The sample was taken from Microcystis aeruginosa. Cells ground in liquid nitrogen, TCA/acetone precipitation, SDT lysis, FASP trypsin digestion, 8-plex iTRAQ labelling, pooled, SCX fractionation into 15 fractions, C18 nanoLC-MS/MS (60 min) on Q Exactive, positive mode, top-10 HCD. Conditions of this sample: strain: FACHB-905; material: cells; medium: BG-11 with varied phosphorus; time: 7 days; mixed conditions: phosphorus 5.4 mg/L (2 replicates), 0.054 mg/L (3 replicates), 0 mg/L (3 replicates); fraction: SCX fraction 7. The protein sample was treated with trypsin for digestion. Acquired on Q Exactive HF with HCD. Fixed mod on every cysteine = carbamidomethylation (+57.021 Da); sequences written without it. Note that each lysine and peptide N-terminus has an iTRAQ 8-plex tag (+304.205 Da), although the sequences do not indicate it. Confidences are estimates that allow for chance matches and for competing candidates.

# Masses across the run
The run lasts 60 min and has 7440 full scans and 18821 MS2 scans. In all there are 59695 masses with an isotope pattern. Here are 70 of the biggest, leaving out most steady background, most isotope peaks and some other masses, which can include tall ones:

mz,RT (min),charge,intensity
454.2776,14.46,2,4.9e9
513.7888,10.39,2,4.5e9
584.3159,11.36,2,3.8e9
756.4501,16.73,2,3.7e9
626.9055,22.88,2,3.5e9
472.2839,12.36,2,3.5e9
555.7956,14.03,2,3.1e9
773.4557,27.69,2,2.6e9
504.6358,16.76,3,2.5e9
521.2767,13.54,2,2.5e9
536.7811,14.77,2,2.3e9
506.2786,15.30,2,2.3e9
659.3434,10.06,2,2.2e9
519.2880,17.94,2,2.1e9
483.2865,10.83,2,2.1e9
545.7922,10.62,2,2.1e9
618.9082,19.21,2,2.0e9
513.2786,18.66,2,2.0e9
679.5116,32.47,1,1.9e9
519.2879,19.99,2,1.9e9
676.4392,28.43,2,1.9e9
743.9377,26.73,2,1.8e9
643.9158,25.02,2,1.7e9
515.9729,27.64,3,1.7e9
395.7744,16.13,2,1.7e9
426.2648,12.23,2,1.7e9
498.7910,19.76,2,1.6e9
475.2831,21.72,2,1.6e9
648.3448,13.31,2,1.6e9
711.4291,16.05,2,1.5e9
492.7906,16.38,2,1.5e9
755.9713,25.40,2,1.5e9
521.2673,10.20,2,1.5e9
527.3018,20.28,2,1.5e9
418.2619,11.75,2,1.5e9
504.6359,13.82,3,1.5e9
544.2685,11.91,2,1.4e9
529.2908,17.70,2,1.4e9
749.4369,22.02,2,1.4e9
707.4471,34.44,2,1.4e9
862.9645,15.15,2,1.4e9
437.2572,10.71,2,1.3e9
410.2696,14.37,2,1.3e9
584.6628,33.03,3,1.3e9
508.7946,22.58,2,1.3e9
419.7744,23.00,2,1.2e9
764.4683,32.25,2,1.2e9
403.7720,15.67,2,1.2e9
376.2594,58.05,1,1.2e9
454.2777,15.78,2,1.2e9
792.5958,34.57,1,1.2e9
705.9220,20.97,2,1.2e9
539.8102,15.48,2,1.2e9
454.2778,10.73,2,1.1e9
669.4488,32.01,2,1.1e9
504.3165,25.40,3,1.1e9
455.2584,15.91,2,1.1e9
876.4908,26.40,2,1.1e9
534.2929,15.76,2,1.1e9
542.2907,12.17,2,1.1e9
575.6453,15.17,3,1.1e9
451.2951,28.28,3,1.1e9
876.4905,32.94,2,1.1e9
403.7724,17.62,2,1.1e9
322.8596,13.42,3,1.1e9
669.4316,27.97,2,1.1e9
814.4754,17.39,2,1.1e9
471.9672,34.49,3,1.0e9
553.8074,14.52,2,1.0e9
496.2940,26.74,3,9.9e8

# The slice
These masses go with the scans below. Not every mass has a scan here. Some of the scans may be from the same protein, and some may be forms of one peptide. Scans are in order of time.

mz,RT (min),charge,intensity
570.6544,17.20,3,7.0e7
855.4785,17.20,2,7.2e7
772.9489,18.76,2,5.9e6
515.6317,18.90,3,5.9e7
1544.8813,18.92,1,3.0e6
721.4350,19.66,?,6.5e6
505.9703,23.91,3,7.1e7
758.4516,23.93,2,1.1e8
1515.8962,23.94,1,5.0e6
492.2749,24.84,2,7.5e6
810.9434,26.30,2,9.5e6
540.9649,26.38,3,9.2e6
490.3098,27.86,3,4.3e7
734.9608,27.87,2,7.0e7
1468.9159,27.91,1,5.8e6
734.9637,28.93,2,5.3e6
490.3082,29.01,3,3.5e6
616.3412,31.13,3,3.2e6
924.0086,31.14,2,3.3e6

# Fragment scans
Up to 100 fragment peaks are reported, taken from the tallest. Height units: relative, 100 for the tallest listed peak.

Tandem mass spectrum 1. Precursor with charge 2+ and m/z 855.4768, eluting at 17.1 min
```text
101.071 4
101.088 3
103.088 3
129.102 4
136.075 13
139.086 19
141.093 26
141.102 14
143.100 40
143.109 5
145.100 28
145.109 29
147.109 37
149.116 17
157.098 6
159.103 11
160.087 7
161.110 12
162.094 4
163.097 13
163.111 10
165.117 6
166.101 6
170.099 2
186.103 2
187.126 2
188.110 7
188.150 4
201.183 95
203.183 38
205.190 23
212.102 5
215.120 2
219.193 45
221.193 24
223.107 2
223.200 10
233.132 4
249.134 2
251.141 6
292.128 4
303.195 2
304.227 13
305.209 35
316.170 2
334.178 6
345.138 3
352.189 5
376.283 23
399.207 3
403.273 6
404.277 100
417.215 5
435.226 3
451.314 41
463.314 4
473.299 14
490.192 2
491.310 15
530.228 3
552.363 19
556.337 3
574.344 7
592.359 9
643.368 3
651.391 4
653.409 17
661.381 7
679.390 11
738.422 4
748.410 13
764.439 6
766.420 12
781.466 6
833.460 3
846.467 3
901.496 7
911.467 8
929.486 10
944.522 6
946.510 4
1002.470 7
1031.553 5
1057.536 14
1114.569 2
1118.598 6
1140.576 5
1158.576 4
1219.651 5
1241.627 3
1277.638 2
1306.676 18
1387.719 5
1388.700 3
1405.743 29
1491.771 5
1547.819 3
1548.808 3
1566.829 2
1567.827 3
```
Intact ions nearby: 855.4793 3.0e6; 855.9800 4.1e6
Best hit: VSTSSYQTTK
Chance of being right: 99%
From: Glutamate-1-semialdehyde 2,1-aminomutase (hemL, B0JPW6)
What each peak is: 451.314 [y1 +K] | 552.363 [y2 +T] | 653.409 [y3 +T] | 781.466 [y4 +Q] | 944.522 [y5 +Y] | 1031.553 [y6 +S] | 1118.598 [y7 +S] | 1219.651 [y8 +T] | 1306.676 [y9 +S] | 404.277 [b1 +V] | 491.310 [b2 +S] | 592.359 [b3 +T] | 679.390 [b4 +S] | 766.420 [b5 +S] | 929.486 [b6 +Y] | 1057.536 [b7 +Q] | 1158.576 [b8 +T] | 764.439 [y4-17] | 473.299 [b2-18] | 574.344 [b3-18] | 661.381 [b4-18] | 748.410 [b5-18] | 911.467 [b6-18] | 1140.576 [b8-18] | 1241.627 [b9-18] | 376.283 [a1] | 463.314 [a2] | 651.391 [a4] | 738.422 [a5] | 846.467 [prec-18^2+] | 101.071 [Imm-Q] | 136.075 [Imm-Y] | 305.209 [intact tag]

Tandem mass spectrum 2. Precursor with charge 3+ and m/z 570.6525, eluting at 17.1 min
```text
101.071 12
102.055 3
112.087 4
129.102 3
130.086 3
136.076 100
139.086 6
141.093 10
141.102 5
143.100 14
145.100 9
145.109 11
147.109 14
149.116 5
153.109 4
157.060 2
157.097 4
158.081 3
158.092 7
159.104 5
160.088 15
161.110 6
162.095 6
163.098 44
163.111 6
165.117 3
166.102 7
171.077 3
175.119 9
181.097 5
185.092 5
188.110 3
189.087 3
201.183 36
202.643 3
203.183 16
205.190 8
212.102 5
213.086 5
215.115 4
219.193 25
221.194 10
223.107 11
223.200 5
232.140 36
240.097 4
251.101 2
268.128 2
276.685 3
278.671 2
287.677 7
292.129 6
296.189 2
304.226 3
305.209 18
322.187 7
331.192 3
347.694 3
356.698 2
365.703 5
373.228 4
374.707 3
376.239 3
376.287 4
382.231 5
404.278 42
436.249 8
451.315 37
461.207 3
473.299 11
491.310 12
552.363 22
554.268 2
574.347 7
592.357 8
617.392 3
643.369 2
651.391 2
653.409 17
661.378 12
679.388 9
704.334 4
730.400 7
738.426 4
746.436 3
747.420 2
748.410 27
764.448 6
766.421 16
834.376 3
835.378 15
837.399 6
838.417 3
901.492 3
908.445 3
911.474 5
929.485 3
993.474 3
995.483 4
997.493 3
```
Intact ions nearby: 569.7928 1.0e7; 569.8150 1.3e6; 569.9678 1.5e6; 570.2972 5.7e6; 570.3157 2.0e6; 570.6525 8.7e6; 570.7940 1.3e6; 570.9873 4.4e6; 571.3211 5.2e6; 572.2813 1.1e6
Same neutral mass as scan 1, at another charge and at about the same time. Recurring here: scan 1's b2, b3, b4, b5, b6, y1, y2 and y3.
Best hit: VSTSSYQTTK
Chance of being right: 99%
From: Glutamate-1-semialdehyde 2,1-aminomutase (hemL, B0JPW6)
What each peak is: 451.315 [y1 +K] | 552.363 [y2 +T] | 276.685 [y2^2+] | 653.409 [y3 +T] | 404.278 [b1 +V] | 491.310 [b2 +S] | 592.357 [b3 +T] | 679.388 [b4 +S] | 766.421 [b5 +S] | 929.485 [b6 +Y] | 382.231 [y4-18^2+] | 473.299 [b2-18] | 574.347 [b3-18] | 661.378 [b4-18] | 748.410 [b5-18] | 911.474 [b6-18] | 376.287 [a1] | 651.391 [a4] | 738.426 [a5] | 901.492 [a6] | 101.071 [Imm-Q] | 136.076 [Imm-Y] | 305.209 [intact tag]

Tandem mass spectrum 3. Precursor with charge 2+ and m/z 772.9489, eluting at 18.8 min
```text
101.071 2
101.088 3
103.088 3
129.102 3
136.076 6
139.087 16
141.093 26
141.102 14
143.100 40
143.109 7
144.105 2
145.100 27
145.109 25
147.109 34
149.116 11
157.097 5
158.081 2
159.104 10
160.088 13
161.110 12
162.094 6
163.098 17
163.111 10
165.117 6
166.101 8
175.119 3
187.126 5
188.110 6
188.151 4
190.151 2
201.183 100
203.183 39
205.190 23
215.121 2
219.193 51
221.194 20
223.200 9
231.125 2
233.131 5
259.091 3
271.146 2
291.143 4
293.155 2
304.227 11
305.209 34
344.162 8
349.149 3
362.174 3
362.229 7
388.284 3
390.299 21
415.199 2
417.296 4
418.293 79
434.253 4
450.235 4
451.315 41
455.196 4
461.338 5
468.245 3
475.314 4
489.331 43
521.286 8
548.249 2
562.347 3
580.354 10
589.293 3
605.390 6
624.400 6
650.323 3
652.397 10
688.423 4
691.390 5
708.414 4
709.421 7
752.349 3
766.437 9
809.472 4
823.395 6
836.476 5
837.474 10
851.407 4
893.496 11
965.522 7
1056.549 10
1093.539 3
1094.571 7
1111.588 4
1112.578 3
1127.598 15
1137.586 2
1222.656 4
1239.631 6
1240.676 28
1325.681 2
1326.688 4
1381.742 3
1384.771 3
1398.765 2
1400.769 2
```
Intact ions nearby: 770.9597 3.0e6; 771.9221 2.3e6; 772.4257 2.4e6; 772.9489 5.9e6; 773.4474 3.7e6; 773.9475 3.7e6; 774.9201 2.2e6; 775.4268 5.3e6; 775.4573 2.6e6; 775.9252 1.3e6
Best hit: IAYGGAQEK
Chance of being right: 99%
From: Glutamate-1-semialdehyde 2,1-aminomutase (hemL, B0JPW6)
What each peak is: 451.315 [y1 +K] | 580.354 [y2 +E] | 708.414 [y3 +Q] | 836.476 [y5 +GA] | 893.496 [y6 +G] | 1056.549 [y7 +Y] | 1127.598 [y8 +A] | 418.293 [b1 +I] | 489.331 [b2 +A] | 652.397 [b3 +Y] | 709.421 [b4 +G] | 766.437 [b5 +G] | 837.474 [b6 +A] | 965.522 [b7 +Q] | 1094.571 [b8 +E] | 562.347 [y2-18] | 691.390 [y3-17] | 390.299 [a1] | 461.338 [a2] | 624.400 [a3] | 809.472 [a6] | 349.149 [internal-AYGG] | 101.071 [Imm-Q] | 136.076 [Imm-Y] | 305.209 [intact tag]

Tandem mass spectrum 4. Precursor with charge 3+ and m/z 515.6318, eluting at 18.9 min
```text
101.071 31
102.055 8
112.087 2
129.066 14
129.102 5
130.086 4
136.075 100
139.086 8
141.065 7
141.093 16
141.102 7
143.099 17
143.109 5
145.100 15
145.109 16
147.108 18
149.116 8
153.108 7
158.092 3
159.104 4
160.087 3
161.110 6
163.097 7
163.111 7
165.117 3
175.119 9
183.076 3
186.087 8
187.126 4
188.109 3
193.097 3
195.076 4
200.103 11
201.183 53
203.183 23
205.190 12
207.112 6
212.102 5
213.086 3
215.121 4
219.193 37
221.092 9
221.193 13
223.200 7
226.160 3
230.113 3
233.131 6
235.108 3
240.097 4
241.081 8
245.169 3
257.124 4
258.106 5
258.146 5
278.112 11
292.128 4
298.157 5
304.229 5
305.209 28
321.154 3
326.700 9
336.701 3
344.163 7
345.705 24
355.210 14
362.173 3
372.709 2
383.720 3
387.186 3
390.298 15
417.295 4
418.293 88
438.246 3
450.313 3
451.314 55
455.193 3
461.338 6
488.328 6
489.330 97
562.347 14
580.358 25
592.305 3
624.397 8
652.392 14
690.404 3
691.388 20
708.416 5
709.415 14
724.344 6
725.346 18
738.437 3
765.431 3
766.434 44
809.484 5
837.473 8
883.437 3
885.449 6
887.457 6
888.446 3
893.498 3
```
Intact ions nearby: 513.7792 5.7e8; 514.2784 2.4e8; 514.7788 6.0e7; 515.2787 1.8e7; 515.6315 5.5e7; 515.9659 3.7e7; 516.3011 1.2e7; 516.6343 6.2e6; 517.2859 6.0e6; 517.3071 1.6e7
The same neutral mass as scan 3, in a different charge state and at about the same time. Recurring here: scan 3's b3, b4, b5, b6, y1, y2, y3 and y6.
Best hit: IAYGGAQEK
Chance of being right: 99%
From: Glutamate-1-semialdehyde 2,1-aminomutase (hemL, B0JPW6)
What each peak is: 451.314 [y1 +K] | 226.160 [y1^2+] | 580.358 [y2 +E] | 708.416 [y3 +Q] | 893.498 [y6 +GGA] | 418.293 [b1 +I] | 489.330 [b2 +A] | 652.392 [b3 +Y] | 709.415 [b4 +G] | 766.434 [b5 +G] | 837.473 [b6 +A] | 562.347 [y2-18] | 690.404 [y3-18] | 691.388 [y3-17] | 345.705 [y3-18^2+] | 438.246 [y6-18^2+] | 390.298 [a1] | 461.338 [a2] | 624.397 [a3] | 738.437 [a5] | 129.066 [internal-GA] | 186.087 [internal-GGA] | 193.097 [internal-YG-28] | 200.103 [internal-AQ] | 207.112 [internal-AY-28] | 221.092 [internal-YG] | 230.113 [internal-QE-28] | 235.108 [internal-AY] | 240.097 [internal-QE-18] | 257.124 [internal-GAQ] | 258.106 [internal-QE] | 278.112 [internal-YGG] | 292.128 [internal-AYG] | 101.071 [Imm-Q] | 102.055 [Imm-E] | 136.075 [Imm-Y] | 305.209 [intact tag]

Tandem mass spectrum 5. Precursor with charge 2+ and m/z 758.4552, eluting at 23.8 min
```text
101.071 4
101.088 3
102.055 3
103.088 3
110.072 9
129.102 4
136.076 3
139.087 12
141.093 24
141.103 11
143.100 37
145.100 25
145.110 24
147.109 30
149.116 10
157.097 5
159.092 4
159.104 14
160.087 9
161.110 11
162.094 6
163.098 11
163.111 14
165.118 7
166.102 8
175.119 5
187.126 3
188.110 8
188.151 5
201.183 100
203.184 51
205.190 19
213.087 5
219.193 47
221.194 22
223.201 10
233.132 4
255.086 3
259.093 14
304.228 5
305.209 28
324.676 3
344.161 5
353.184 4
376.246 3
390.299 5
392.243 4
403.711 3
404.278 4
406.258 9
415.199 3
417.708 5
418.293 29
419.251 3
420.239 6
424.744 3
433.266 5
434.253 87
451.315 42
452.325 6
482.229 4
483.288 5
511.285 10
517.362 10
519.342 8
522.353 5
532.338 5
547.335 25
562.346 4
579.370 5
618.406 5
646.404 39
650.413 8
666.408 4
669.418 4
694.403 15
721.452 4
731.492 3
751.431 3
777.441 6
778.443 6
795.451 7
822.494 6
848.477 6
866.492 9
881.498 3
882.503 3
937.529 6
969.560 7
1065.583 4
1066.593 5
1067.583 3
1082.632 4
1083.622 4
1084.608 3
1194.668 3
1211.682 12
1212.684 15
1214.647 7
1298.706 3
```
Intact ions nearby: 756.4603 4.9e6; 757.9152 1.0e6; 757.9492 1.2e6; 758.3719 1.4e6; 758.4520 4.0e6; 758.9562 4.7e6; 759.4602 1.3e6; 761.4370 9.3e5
Best hit: EIFTAAQK
Chance of being right: 90%
From: Glutamate-1-semialdehyde 2,1-aminomutase (hemL, B0JPW6)
What each peak is: 451.315 [y1 +K] | 579.370 [y2 +Q] | 650.413 [y3 +A] | 721.452 [y4 +A] | 822.494 [y5 +T] | 969.560 [y6 +F] | 434.253 [b1 +E] | 547.335 [b2 +I] | 694.403 [b3 +F] | 795.451 [b4 +T] | 866.492 [b5 +A] | 937.529 [b6 +A] | 1065.583 [b7 +Q] | 562.346 [y2-17] | 777.441 [b4-18] | 848.477 [b5-18] | 406.258 [a1] | 519.342 [a2] | 666.408 [a3] | 101.071 [Imm-Q] | 102.055 [Imm-E] | 305.209 [intact tag] | 778.443 [b4-18 13C] | 1066.593 [b7 13C]

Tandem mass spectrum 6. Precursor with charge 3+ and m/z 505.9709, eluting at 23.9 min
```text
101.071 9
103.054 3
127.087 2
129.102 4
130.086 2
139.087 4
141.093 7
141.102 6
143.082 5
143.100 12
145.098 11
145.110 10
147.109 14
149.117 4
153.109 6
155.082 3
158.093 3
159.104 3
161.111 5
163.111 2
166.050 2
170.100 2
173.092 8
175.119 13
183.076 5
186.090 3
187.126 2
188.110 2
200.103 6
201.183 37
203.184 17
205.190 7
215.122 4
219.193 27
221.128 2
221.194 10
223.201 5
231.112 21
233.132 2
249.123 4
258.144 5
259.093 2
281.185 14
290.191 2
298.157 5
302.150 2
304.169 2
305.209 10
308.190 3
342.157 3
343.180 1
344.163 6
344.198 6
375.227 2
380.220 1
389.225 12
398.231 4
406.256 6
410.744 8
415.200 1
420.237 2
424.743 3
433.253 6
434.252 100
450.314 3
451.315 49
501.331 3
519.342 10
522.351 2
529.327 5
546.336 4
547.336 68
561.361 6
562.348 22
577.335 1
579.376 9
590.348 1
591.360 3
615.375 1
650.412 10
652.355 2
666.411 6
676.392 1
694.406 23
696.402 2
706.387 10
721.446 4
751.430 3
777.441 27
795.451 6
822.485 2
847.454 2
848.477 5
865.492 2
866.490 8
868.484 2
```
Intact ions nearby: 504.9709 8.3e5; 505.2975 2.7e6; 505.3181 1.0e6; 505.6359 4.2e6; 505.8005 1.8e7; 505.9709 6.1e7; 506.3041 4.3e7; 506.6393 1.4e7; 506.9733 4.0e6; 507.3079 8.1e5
Same neutral mass as scan 5, at another charge and at about the same time. Recurring here: that scan's b3, b4, b5, y1, y2, y3, y4 and y5.
Best hit: EIFTAAQK
Chance of being right: 99%
From: Glutamate-1-semialdehyde 2,1-aminomutase (hemL, B0JPW6)
What each peak is: 451.315 [y1 +K] | 579.376 [y2 +Q] | 290.191 [y2^2+] | 650.412 [y3 +A] | 721.446 [y4 +A] | 822.485 [y5 +T] | 434.252 [b1 +E] | 547.336 [b2 +I] | 694.406 [b3 +F] | 795.451 [b4 +T] | 866.490 [b5 +A] | 561.361 [y2-18] | 562.348 [y2-17] | 529.327 [b2-18] | 676.392 [b3-18] | 777.441 [b4-18] | 848.477 [b5-18] | 406.256 [a1] | 519.342 [a2] | 666.411 [a3] | 143.082 [internal-AA] | 155.082 [internal-TA-18] | 173.092 [internal-TA] | 200.103 [internal-AQ] | 221.128 [internal-FT-28] | 231.112 [internal-FT-18] | 249.123 [internal-FT] | 101.071 [Imm-Q] | 305.209 [intact tag]

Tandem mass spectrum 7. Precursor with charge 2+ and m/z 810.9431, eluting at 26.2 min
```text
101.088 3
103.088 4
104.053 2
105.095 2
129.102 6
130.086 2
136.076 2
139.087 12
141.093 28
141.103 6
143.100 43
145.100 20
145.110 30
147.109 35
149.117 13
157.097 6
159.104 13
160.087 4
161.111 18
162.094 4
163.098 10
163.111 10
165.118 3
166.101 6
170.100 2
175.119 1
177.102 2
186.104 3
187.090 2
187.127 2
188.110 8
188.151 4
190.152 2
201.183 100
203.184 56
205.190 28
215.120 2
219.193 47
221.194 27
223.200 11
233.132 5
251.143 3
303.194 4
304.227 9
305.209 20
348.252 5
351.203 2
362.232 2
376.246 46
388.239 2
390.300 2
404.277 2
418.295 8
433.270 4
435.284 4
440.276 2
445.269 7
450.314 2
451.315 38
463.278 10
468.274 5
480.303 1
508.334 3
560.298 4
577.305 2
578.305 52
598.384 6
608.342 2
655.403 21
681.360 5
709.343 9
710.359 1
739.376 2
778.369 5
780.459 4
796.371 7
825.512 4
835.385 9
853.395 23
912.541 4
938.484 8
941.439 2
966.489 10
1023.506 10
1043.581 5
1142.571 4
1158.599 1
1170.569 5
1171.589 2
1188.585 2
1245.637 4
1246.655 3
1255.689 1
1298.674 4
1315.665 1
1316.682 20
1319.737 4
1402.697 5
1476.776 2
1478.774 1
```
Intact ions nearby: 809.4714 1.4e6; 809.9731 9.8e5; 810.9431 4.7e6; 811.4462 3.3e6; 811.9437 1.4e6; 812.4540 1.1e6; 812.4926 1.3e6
Best hit: ASDMSGIGFK
Chance of being right: 99%
From: Isovaleryl-CoA dehydrogenase (MAE_22970, B0JGB4)
What each peak is: 451.315 [y1 +K] | 598.384 [y2 +F] | 655.403 [y3 +G] | 825.512 [y5 +GI] | 912.541 [y6 +S] | 1043.581 [y7 +M] | 1158.599 [y8 +D] | 1245.637 [y9 +S] | 376.246 [b1 +A] | 463.278 [b2 +S] | 578.305 [b3 +D] | 709.343 [b4 +M] | 796.371 [b5 +S] | 853.395 [b6 +G] | 966.489 [b7 +I] | 1023.506 [b8 +G] | 1170.569 [b9 +F] | 445.269 [b2-18] | 560.298 [b3-18] | 778.369 [b5-18] | 835.385 [b6-18] | 348.252 [a1] | 435.284 [a2] | 938.484 [a7] | 1142.571 [a9] | 104.053 [Imm-M] | 305.209 [intact tag]

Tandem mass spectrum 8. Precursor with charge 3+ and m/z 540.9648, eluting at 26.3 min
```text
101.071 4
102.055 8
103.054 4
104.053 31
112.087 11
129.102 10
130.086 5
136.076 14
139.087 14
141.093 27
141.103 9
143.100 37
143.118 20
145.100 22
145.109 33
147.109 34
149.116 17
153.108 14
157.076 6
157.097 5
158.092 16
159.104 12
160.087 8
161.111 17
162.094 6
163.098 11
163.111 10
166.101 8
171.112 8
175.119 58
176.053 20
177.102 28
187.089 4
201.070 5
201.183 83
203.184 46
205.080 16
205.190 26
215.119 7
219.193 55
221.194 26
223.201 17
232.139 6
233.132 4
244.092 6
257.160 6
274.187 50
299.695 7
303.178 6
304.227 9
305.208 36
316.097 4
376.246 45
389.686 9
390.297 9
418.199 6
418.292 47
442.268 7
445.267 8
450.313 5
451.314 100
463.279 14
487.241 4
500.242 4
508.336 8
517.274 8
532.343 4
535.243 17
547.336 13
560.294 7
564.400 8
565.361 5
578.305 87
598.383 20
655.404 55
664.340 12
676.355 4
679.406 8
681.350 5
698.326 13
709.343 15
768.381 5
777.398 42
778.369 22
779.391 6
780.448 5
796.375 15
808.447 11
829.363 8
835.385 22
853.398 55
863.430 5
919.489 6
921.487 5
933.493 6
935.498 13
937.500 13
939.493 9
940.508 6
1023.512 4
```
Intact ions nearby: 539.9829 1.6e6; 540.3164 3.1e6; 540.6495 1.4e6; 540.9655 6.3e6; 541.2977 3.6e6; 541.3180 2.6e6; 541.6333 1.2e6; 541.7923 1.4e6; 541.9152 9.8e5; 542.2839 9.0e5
The same neutral mass as scan 7, at another charge and at about the same time. Shared peaks include scan 7's b2, b3, b4, b5, b6, y1, y2 and y3.
Best hit: ASDMSGIGFK
Chance of being right: 99%
From: Isovaleryl-CoA dehydrogenase (MAE_22970, B0JGB4)
What each peak is: 451.314 [y1 +K] | 598.383 [y2 +F] | 299.695 [y2^2+] | 655.404 [y3 +G] | 376.246 [b1 +A] | 463.279 [b2 +S] | 578.305 [b3 +D] | 709.343 [b4 +M] | 796.375 [b5 +S] | 853.398 [b6 +G] | 445.267 [b2-18] | 560.294 [b3-18] | 778.369 [b5-18] | 835.385 [b6-18] | 681.350 [a4] | 768.381 [a5] | 104.053 [Imm-M] | 305.208 [intact tag]

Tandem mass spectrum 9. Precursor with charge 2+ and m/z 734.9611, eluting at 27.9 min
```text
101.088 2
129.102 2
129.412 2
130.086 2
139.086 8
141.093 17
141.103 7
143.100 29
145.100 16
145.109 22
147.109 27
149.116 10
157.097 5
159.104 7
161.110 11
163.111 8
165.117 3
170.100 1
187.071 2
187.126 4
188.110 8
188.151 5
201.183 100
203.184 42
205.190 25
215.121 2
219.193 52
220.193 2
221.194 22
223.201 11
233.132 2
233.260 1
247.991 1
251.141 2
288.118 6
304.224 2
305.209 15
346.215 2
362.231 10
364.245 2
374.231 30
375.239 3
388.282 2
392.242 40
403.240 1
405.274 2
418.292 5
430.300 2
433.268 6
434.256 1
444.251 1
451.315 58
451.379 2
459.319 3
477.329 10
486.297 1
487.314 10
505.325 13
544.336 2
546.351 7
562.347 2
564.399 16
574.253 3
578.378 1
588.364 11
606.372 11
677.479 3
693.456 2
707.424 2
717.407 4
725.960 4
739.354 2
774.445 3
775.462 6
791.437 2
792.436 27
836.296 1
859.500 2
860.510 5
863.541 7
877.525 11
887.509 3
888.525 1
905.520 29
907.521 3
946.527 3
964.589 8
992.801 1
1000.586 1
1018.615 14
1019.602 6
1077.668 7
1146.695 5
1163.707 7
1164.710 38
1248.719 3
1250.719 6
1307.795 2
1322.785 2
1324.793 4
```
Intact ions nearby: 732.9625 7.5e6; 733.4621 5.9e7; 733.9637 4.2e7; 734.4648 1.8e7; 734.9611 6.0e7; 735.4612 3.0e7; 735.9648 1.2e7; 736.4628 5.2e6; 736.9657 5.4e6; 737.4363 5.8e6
Best hit: SLTEGLLK
Chance of being right: 99%
From: Glutamate-1-semialdehyde 2,1-aminomutase (hemL, B0JPW6)
What each peak is: 451.315 [y1 +K] | 564.399 [y2 +L] | 677.479 [y3 +L] | 863.541 [y5 +EG] | 964.589 [y6 +T] | 1077.668 [y7 +L] | 392.242 [b1 +S] | 505.325 [b2 +L] | 606.372 [b3 +T] | 792.436 [b5 +EG] | 905.520 [b6 +L] | 487.314 [b2-18] | 588.364 [b3-18] | 717.407 [b4-18] | 887.509 [b6-18] | 1000.586 [b7-18] | 364.245 [a1] | 477.329 [a2] | 578.378 [a3] | 877.525 [a6] | 725.960 [prec-18^2+] | 288.118 [internal-TEG] | 305.209 [intact tag]

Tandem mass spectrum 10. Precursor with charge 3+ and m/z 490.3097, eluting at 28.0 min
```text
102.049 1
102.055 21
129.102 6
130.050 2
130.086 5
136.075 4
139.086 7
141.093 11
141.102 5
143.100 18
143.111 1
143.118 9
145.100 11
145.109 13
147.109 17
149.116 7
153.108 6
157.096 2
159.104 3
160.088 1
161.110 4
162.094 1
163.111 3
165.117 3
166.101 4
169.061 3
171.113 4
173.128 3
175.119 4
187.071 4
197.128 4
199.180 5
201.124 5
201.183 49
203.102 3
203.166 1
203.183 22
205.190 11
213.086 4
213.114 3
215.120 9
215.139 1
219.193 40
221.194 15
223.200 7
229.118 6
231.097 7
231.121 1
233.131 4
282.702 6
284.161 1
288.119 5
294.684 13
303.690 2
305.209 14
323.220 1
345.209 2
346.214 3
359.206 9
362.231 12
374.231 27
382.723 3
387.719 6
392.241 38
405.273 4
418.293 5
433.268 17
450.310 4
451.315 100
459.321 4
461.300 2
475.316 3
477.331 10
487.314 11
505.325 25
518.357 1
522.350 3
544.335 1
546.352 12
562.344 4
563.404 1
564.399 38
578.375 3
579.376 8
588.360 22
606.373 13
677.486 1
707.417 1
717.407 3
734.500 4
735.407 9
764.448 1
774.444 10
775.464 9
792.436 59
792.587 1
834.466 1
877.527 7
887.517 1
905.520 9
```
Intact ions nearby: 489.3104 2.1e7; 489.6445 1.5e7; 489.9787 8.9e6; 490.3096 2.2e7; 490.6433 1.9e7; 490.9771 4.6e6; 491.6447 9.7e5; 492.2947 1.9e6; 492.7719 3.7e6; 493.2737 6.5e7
The same neutral mass as scan 9, at another charge and at about the same time. The peaks in common include that scan's b1, b2, b3, b5, b6, y1, y2 and y3.
Best hit: SLTEGLLK
Chance of being right: 99%
From: Glutamate-1-semialdehyde 2,1-aminomutase (hemL, B0JPW6)
What each peak is: 451.315 [y1 +K] | 564.399 [y2 +L] | 282.702 [y2^2+] | 677.486 [y3 +L] | 734.500 [y4 +G] | 392.241 [b1 +S] | 505.325 [b2 +L] | 606.373 [b3 +T] | 735.407 [b4 +E] | 792.436 [b5 +G] | 905.520 [b6 +L] | 487.314 [b2-18] | 588.360 [b3-18] | 717.407 [b4-18] | 887.517 [b6-18] | 477.331 [a2] | 578.375 [a3] | 707.417 [a4] | 877.527 [a6] | 288.119 [internal-TEG] | 102.055 [Imm-E] | 305.209 [intact tag]

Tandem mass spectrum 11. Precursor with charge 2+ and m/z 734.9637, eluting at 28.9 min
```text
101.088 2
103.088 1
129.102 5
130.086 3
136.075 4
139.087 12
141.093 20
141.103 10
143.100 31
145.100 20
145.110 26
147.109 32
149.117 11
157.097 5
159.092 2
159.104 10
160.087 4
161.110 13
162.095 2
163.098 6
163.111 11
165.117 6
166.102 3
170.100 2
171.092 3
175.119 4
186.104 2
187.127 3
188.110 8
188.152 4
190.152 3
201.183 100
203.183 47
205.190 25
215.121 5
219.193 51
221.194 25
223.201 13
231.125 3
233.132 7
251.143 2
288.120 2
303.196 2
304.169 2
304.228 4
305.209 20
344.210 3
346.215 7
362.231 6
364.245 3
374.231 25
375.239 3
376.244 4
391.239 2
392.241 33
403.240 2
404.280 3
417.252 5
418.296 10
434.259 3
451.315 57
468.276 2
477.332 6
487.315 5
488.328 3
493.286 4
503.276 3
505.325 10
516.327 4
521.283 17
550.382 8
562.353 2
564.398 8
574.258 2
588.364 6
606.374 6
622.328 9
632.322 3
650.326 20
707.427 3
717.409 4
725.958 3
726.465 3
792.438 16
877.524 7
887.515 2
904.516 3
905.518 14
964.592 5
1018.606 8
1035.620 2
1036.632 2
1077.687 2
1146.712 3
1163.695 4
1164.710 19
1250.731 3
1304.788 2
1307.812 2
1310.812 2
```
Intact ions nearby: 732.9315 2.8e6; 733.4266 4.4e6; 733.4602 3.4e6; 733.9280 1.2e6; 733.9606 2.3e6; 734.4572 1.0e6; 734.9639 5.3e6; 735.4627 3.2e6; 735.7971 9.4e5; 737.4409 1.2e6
The same precursor as scan 9. The peaks in common include scan 9's b2, b3, b5, b6, y1, y2, y6 and y7.
Best hit: SLTEGLLK
Chance of being right: 98%
From: Glutamate-1-semialdehyde 2,1-aminomutase (hemL, B0JPW6)
What each peak is: 451.315 [y1 +K] | 564.398 [y2 +L] | 964.592 [y6] | 1077.687 [y7 +L] | 392.241 [b1 +S] | 505.325 [b2 +L] | 606.374 [b3 +T] | 792.438 [b5 +EG] | 905.518 [b6 +L] | 1018.606 [b7 +L] | 487.315 [b2-18] | 588.364 [b3-18] | 717.409 [b4-18] | 887.515 [b6-18] | 364.245 [a1] | 477.332 [a2] | 877.524 [a6] | 725.958 [prec-18^2+] | 305.209 [intact tag] | 726.465 [prec-18^2+ 13C]

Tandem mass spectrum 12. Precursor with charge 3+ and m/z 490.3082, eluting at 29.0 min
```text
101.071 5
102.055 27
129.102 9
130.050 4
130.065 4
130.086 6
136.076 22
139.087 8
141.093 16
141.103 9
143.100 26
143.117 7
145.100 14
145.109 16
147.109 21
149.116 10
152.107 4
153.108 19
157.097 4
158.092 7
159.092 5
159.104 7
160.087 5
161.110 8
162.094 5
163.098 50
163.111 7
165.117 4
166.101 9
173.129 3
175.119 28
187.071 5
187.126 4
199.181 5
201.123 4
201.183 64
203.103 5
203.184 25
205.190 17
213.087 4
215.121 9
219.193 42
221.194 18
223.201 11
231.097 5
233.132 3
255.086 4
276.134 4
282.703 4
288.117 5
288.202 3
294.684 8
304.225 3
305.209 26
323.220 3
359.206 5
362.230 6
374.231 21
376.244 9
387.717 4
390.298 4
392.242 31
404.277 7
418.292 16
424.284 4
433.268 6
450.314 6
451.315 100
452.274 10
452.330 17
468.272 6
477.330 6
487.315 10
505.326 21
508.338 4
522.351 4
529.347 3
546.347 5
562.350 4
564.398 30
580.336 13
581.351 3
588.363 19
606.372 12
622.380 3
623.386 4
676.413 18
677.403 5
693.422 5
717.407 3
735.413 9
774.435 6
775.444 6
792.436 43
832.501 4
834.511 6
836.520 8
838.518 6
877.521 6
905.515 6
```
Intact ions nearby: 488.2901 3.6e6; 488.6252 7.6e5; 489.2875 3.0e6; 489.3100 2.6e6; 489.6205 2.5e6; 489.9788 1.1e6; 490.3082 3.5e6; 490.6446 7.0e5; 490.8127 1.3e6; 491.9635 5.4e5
Same precursor as scan 10. Shared peaks include that scan's b2, b3, b4, b5, b6, y1, y2 and y2^2+.
Best hit: SLTEGLLK
Chance of being right: 99%
From: Glutamate-1-semialdehyde 2,1-aminomutase (hemL, B0JPW6)
What each peak is: 451.315 [y1 +K] | 564.398 [y2 +L] | 282.703 [y2^2+] | 392.242 [b1 +S] | 505.326 [b2 +L] | 606.372 [b3 +T] | 735.413 [b4 +E] | 792.436 [b5 +G] | 905.515 [b6 +L] | 487.315 [b2-18] | 588.363 [b3-18] | 717.407 [b4-18] | 477.330 [a2] | 877.521 [a6] | 288.117 [internal-TEG] | 102.055 [Imm-E] | 305.209 [intact tag]

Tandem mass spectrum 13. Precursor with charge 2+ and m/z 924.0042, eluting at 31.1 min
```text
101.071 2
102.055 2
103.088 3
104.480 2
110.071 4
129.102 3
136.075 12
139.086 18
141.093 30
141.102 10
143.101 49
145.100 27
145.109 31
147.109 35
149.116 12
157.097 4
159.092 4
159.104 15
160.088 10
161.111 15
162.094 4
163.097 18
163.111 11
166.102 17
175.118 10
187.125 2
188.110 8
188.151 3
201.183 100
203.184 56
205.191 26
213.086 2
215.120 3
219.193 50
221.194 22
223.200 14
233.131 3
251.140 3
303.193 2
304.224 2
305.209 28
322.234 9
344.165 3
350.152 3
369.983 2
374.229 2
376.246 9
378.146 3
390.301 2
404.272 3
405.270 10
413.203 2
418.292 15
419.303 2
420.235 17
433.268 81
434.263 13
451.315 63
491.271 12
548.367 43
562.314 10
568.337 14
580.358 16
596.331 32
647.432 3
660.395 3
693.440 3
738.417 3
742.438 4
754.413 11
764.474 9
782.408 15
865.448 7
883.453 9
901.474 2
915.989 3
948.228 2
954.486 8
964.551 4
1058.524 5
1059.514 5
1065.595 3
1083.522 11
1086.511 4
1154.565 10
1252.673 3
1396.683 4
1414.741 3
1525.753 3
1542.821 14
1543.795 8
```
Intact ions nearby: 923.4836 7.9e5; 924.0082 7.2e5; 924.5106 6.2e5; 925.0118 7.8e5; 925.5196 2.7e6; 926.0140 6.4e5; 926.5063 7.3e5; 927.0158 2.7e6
Best hit: QYWTAEALEK
Chance of being right: 99%
From: Isovaleryl-CoA dehydrogenase (MAE_22970, B0JGB4)
What each peak is: 451.315 [y1 +K] | 580.358 [y2 +E] | 693.440 [y3 +L] | 764.474 [y4 +A] | 964.551 [y6 +AE] | 1065.595 [y7 +T] | 1414.741 [y9 +YW] | 433.268 [b1 +Q] | 596.331 [b2 +Y] | 782.408 [b3 +W] | 883.453 [b4 +T] | 954.486 [b5 +A] | 1083.522 [b6 +E] | 1154.565 [b7 +A] | 1396.683 [b9 +LE] | 865.448 [b4-18] | 405.270 [a1] | 568.337 [a2] | 754.413 [a3] | 101.071 [Imm-Q] | 102.055 [Imm-E] | 136.075 [Imm-Y] | 159.092 [Imm-W] | 305.209 [intact tag]

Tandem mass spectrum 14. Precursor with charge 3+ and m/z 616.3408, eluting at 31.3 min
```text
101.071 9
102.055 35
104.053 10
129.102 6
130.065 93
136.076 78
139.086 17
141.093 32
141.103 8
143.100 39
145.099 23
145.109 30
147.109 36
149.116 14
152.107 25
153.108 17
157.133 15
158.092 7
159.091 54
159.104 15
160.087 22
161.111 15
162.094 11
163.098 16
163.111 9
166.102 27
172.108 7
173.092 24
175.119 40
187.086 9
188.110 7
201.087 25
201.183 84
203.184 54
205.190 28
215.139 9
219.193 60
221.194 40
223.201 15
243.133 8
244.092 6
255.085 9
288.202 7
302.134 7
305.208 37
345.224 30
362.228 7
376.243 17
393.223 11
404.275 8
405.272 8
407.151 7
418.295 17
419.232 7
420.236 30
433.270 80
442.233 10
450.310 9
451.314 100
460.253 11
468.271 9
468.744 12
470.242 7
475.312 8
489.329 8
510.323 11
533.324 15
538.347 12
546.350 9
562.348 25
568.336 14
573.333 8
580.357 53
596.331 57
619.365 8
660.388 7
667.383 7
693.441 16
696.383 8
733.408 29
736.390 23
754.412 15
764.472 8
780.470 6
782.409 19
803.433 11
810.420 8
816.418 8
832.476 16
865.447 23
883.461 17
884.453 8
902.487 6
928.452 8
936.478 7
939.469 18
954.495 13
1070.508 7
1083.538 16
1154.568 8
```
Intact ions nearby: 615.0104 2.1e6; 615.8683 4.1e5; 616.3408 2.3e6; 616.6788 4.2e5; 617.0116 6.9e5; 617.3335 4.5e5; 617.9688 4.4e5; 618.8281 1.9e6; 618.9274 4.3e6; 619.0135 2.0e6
Same neutral mass as scan 13, at another charge and at about the same time. The peaks in common include scan 13's b4, b5, b6, b7, y1, y2, y3 and y4.
Best hit: QYWTAEALEK
Chance of being right: 99%
From: Isovaleryl-CoA dehydrogenase (MAE_22970, B0JGB4)
What each peak is: 451.314 [y1 +K] | 580.357 [y2 +E] | 693.441 [y3 +L] | 764.472 [y4 +A] | 433.270 [b1 +Q] | 596.331 [b2 +Y] | 782.409 [b3 +W] | 883.461 [b4 +T] | 954.495 [b5 +A] | 1083.538 [b6 +E] | 1154.568 [b7 +A] | 562.348 [y2-18] | 865.447 [b4-18] | 936.478 [b5-18] | 405.272 [a1] | 568.336 [a2] | 754.412 [a3] | 302.134 [internal-TAE] | 101.071 [Imm-Q] | 102.055 [Imm-E] | 136.076 [Imm-Y] | 159.091 [Imm-W] | 305.208 [intact tag]

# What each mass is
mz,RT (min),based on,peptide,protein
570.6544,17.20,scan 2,VSTSSYQTTK,hemL
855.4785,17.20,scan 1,VSTSSYQTTK,hemL
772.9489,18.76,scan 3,IAYGGAQEK,hemL
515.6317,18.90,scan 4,IAYGGAQEK,hemL
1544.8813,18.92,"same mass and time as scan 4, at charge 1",IAYGGAQEK,hemL
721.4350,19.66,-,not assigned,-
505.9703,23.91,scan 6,EIFTAAQK,hemL
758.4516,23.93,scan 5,EIFTAAQK,hemL
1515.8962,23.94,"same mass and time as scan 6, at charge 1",EIFTAAQK,hemL
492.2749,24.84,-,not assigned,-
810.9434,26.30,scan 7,ASDMSGIGFK,Isovaleryl-CoA dehydrogenase (B0JGB4)
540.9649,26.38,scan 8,ASDMSGIGFK,Isovaleryl-CoA dehydrogenase (B0JGB4)
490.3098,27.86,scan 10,SLTEGLLK,hemL
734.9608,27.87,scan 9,SLTEGLLK,hemL
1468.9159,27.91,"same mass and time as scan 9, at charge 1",SLTEGLLK,hemL
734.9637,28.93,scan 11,SLTEGLLK,hemL
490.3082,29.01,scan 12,SLTEGLLK,hemL
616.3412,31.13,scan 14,QYWTAEALEK,Isovaleryl-CoA dehydrogenase (B0JGB4)
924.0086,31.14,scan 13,QYWTAEALEK,Isovaleryl-CoA dehydrogenase (B0JGB4)

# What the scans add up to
- Scans 1, 2, 3, 4, 5, 6, 9, 10, 11 and 12: 4 peptides of Glutamate-1-semialdehyde 2,1-aminomutase (hemL, B0JPW6). These scans cover residues 2-11, 14-21, 253-261 and 338-345 of its 433 residues.
- Scans 7, 8, 13 and 14: 2 peptides of Isovaleryl-CoA dehydrogenase (MAE_22970, B0JGB4). These scans cover residues 6-15 and 211-220 of its 599 residues.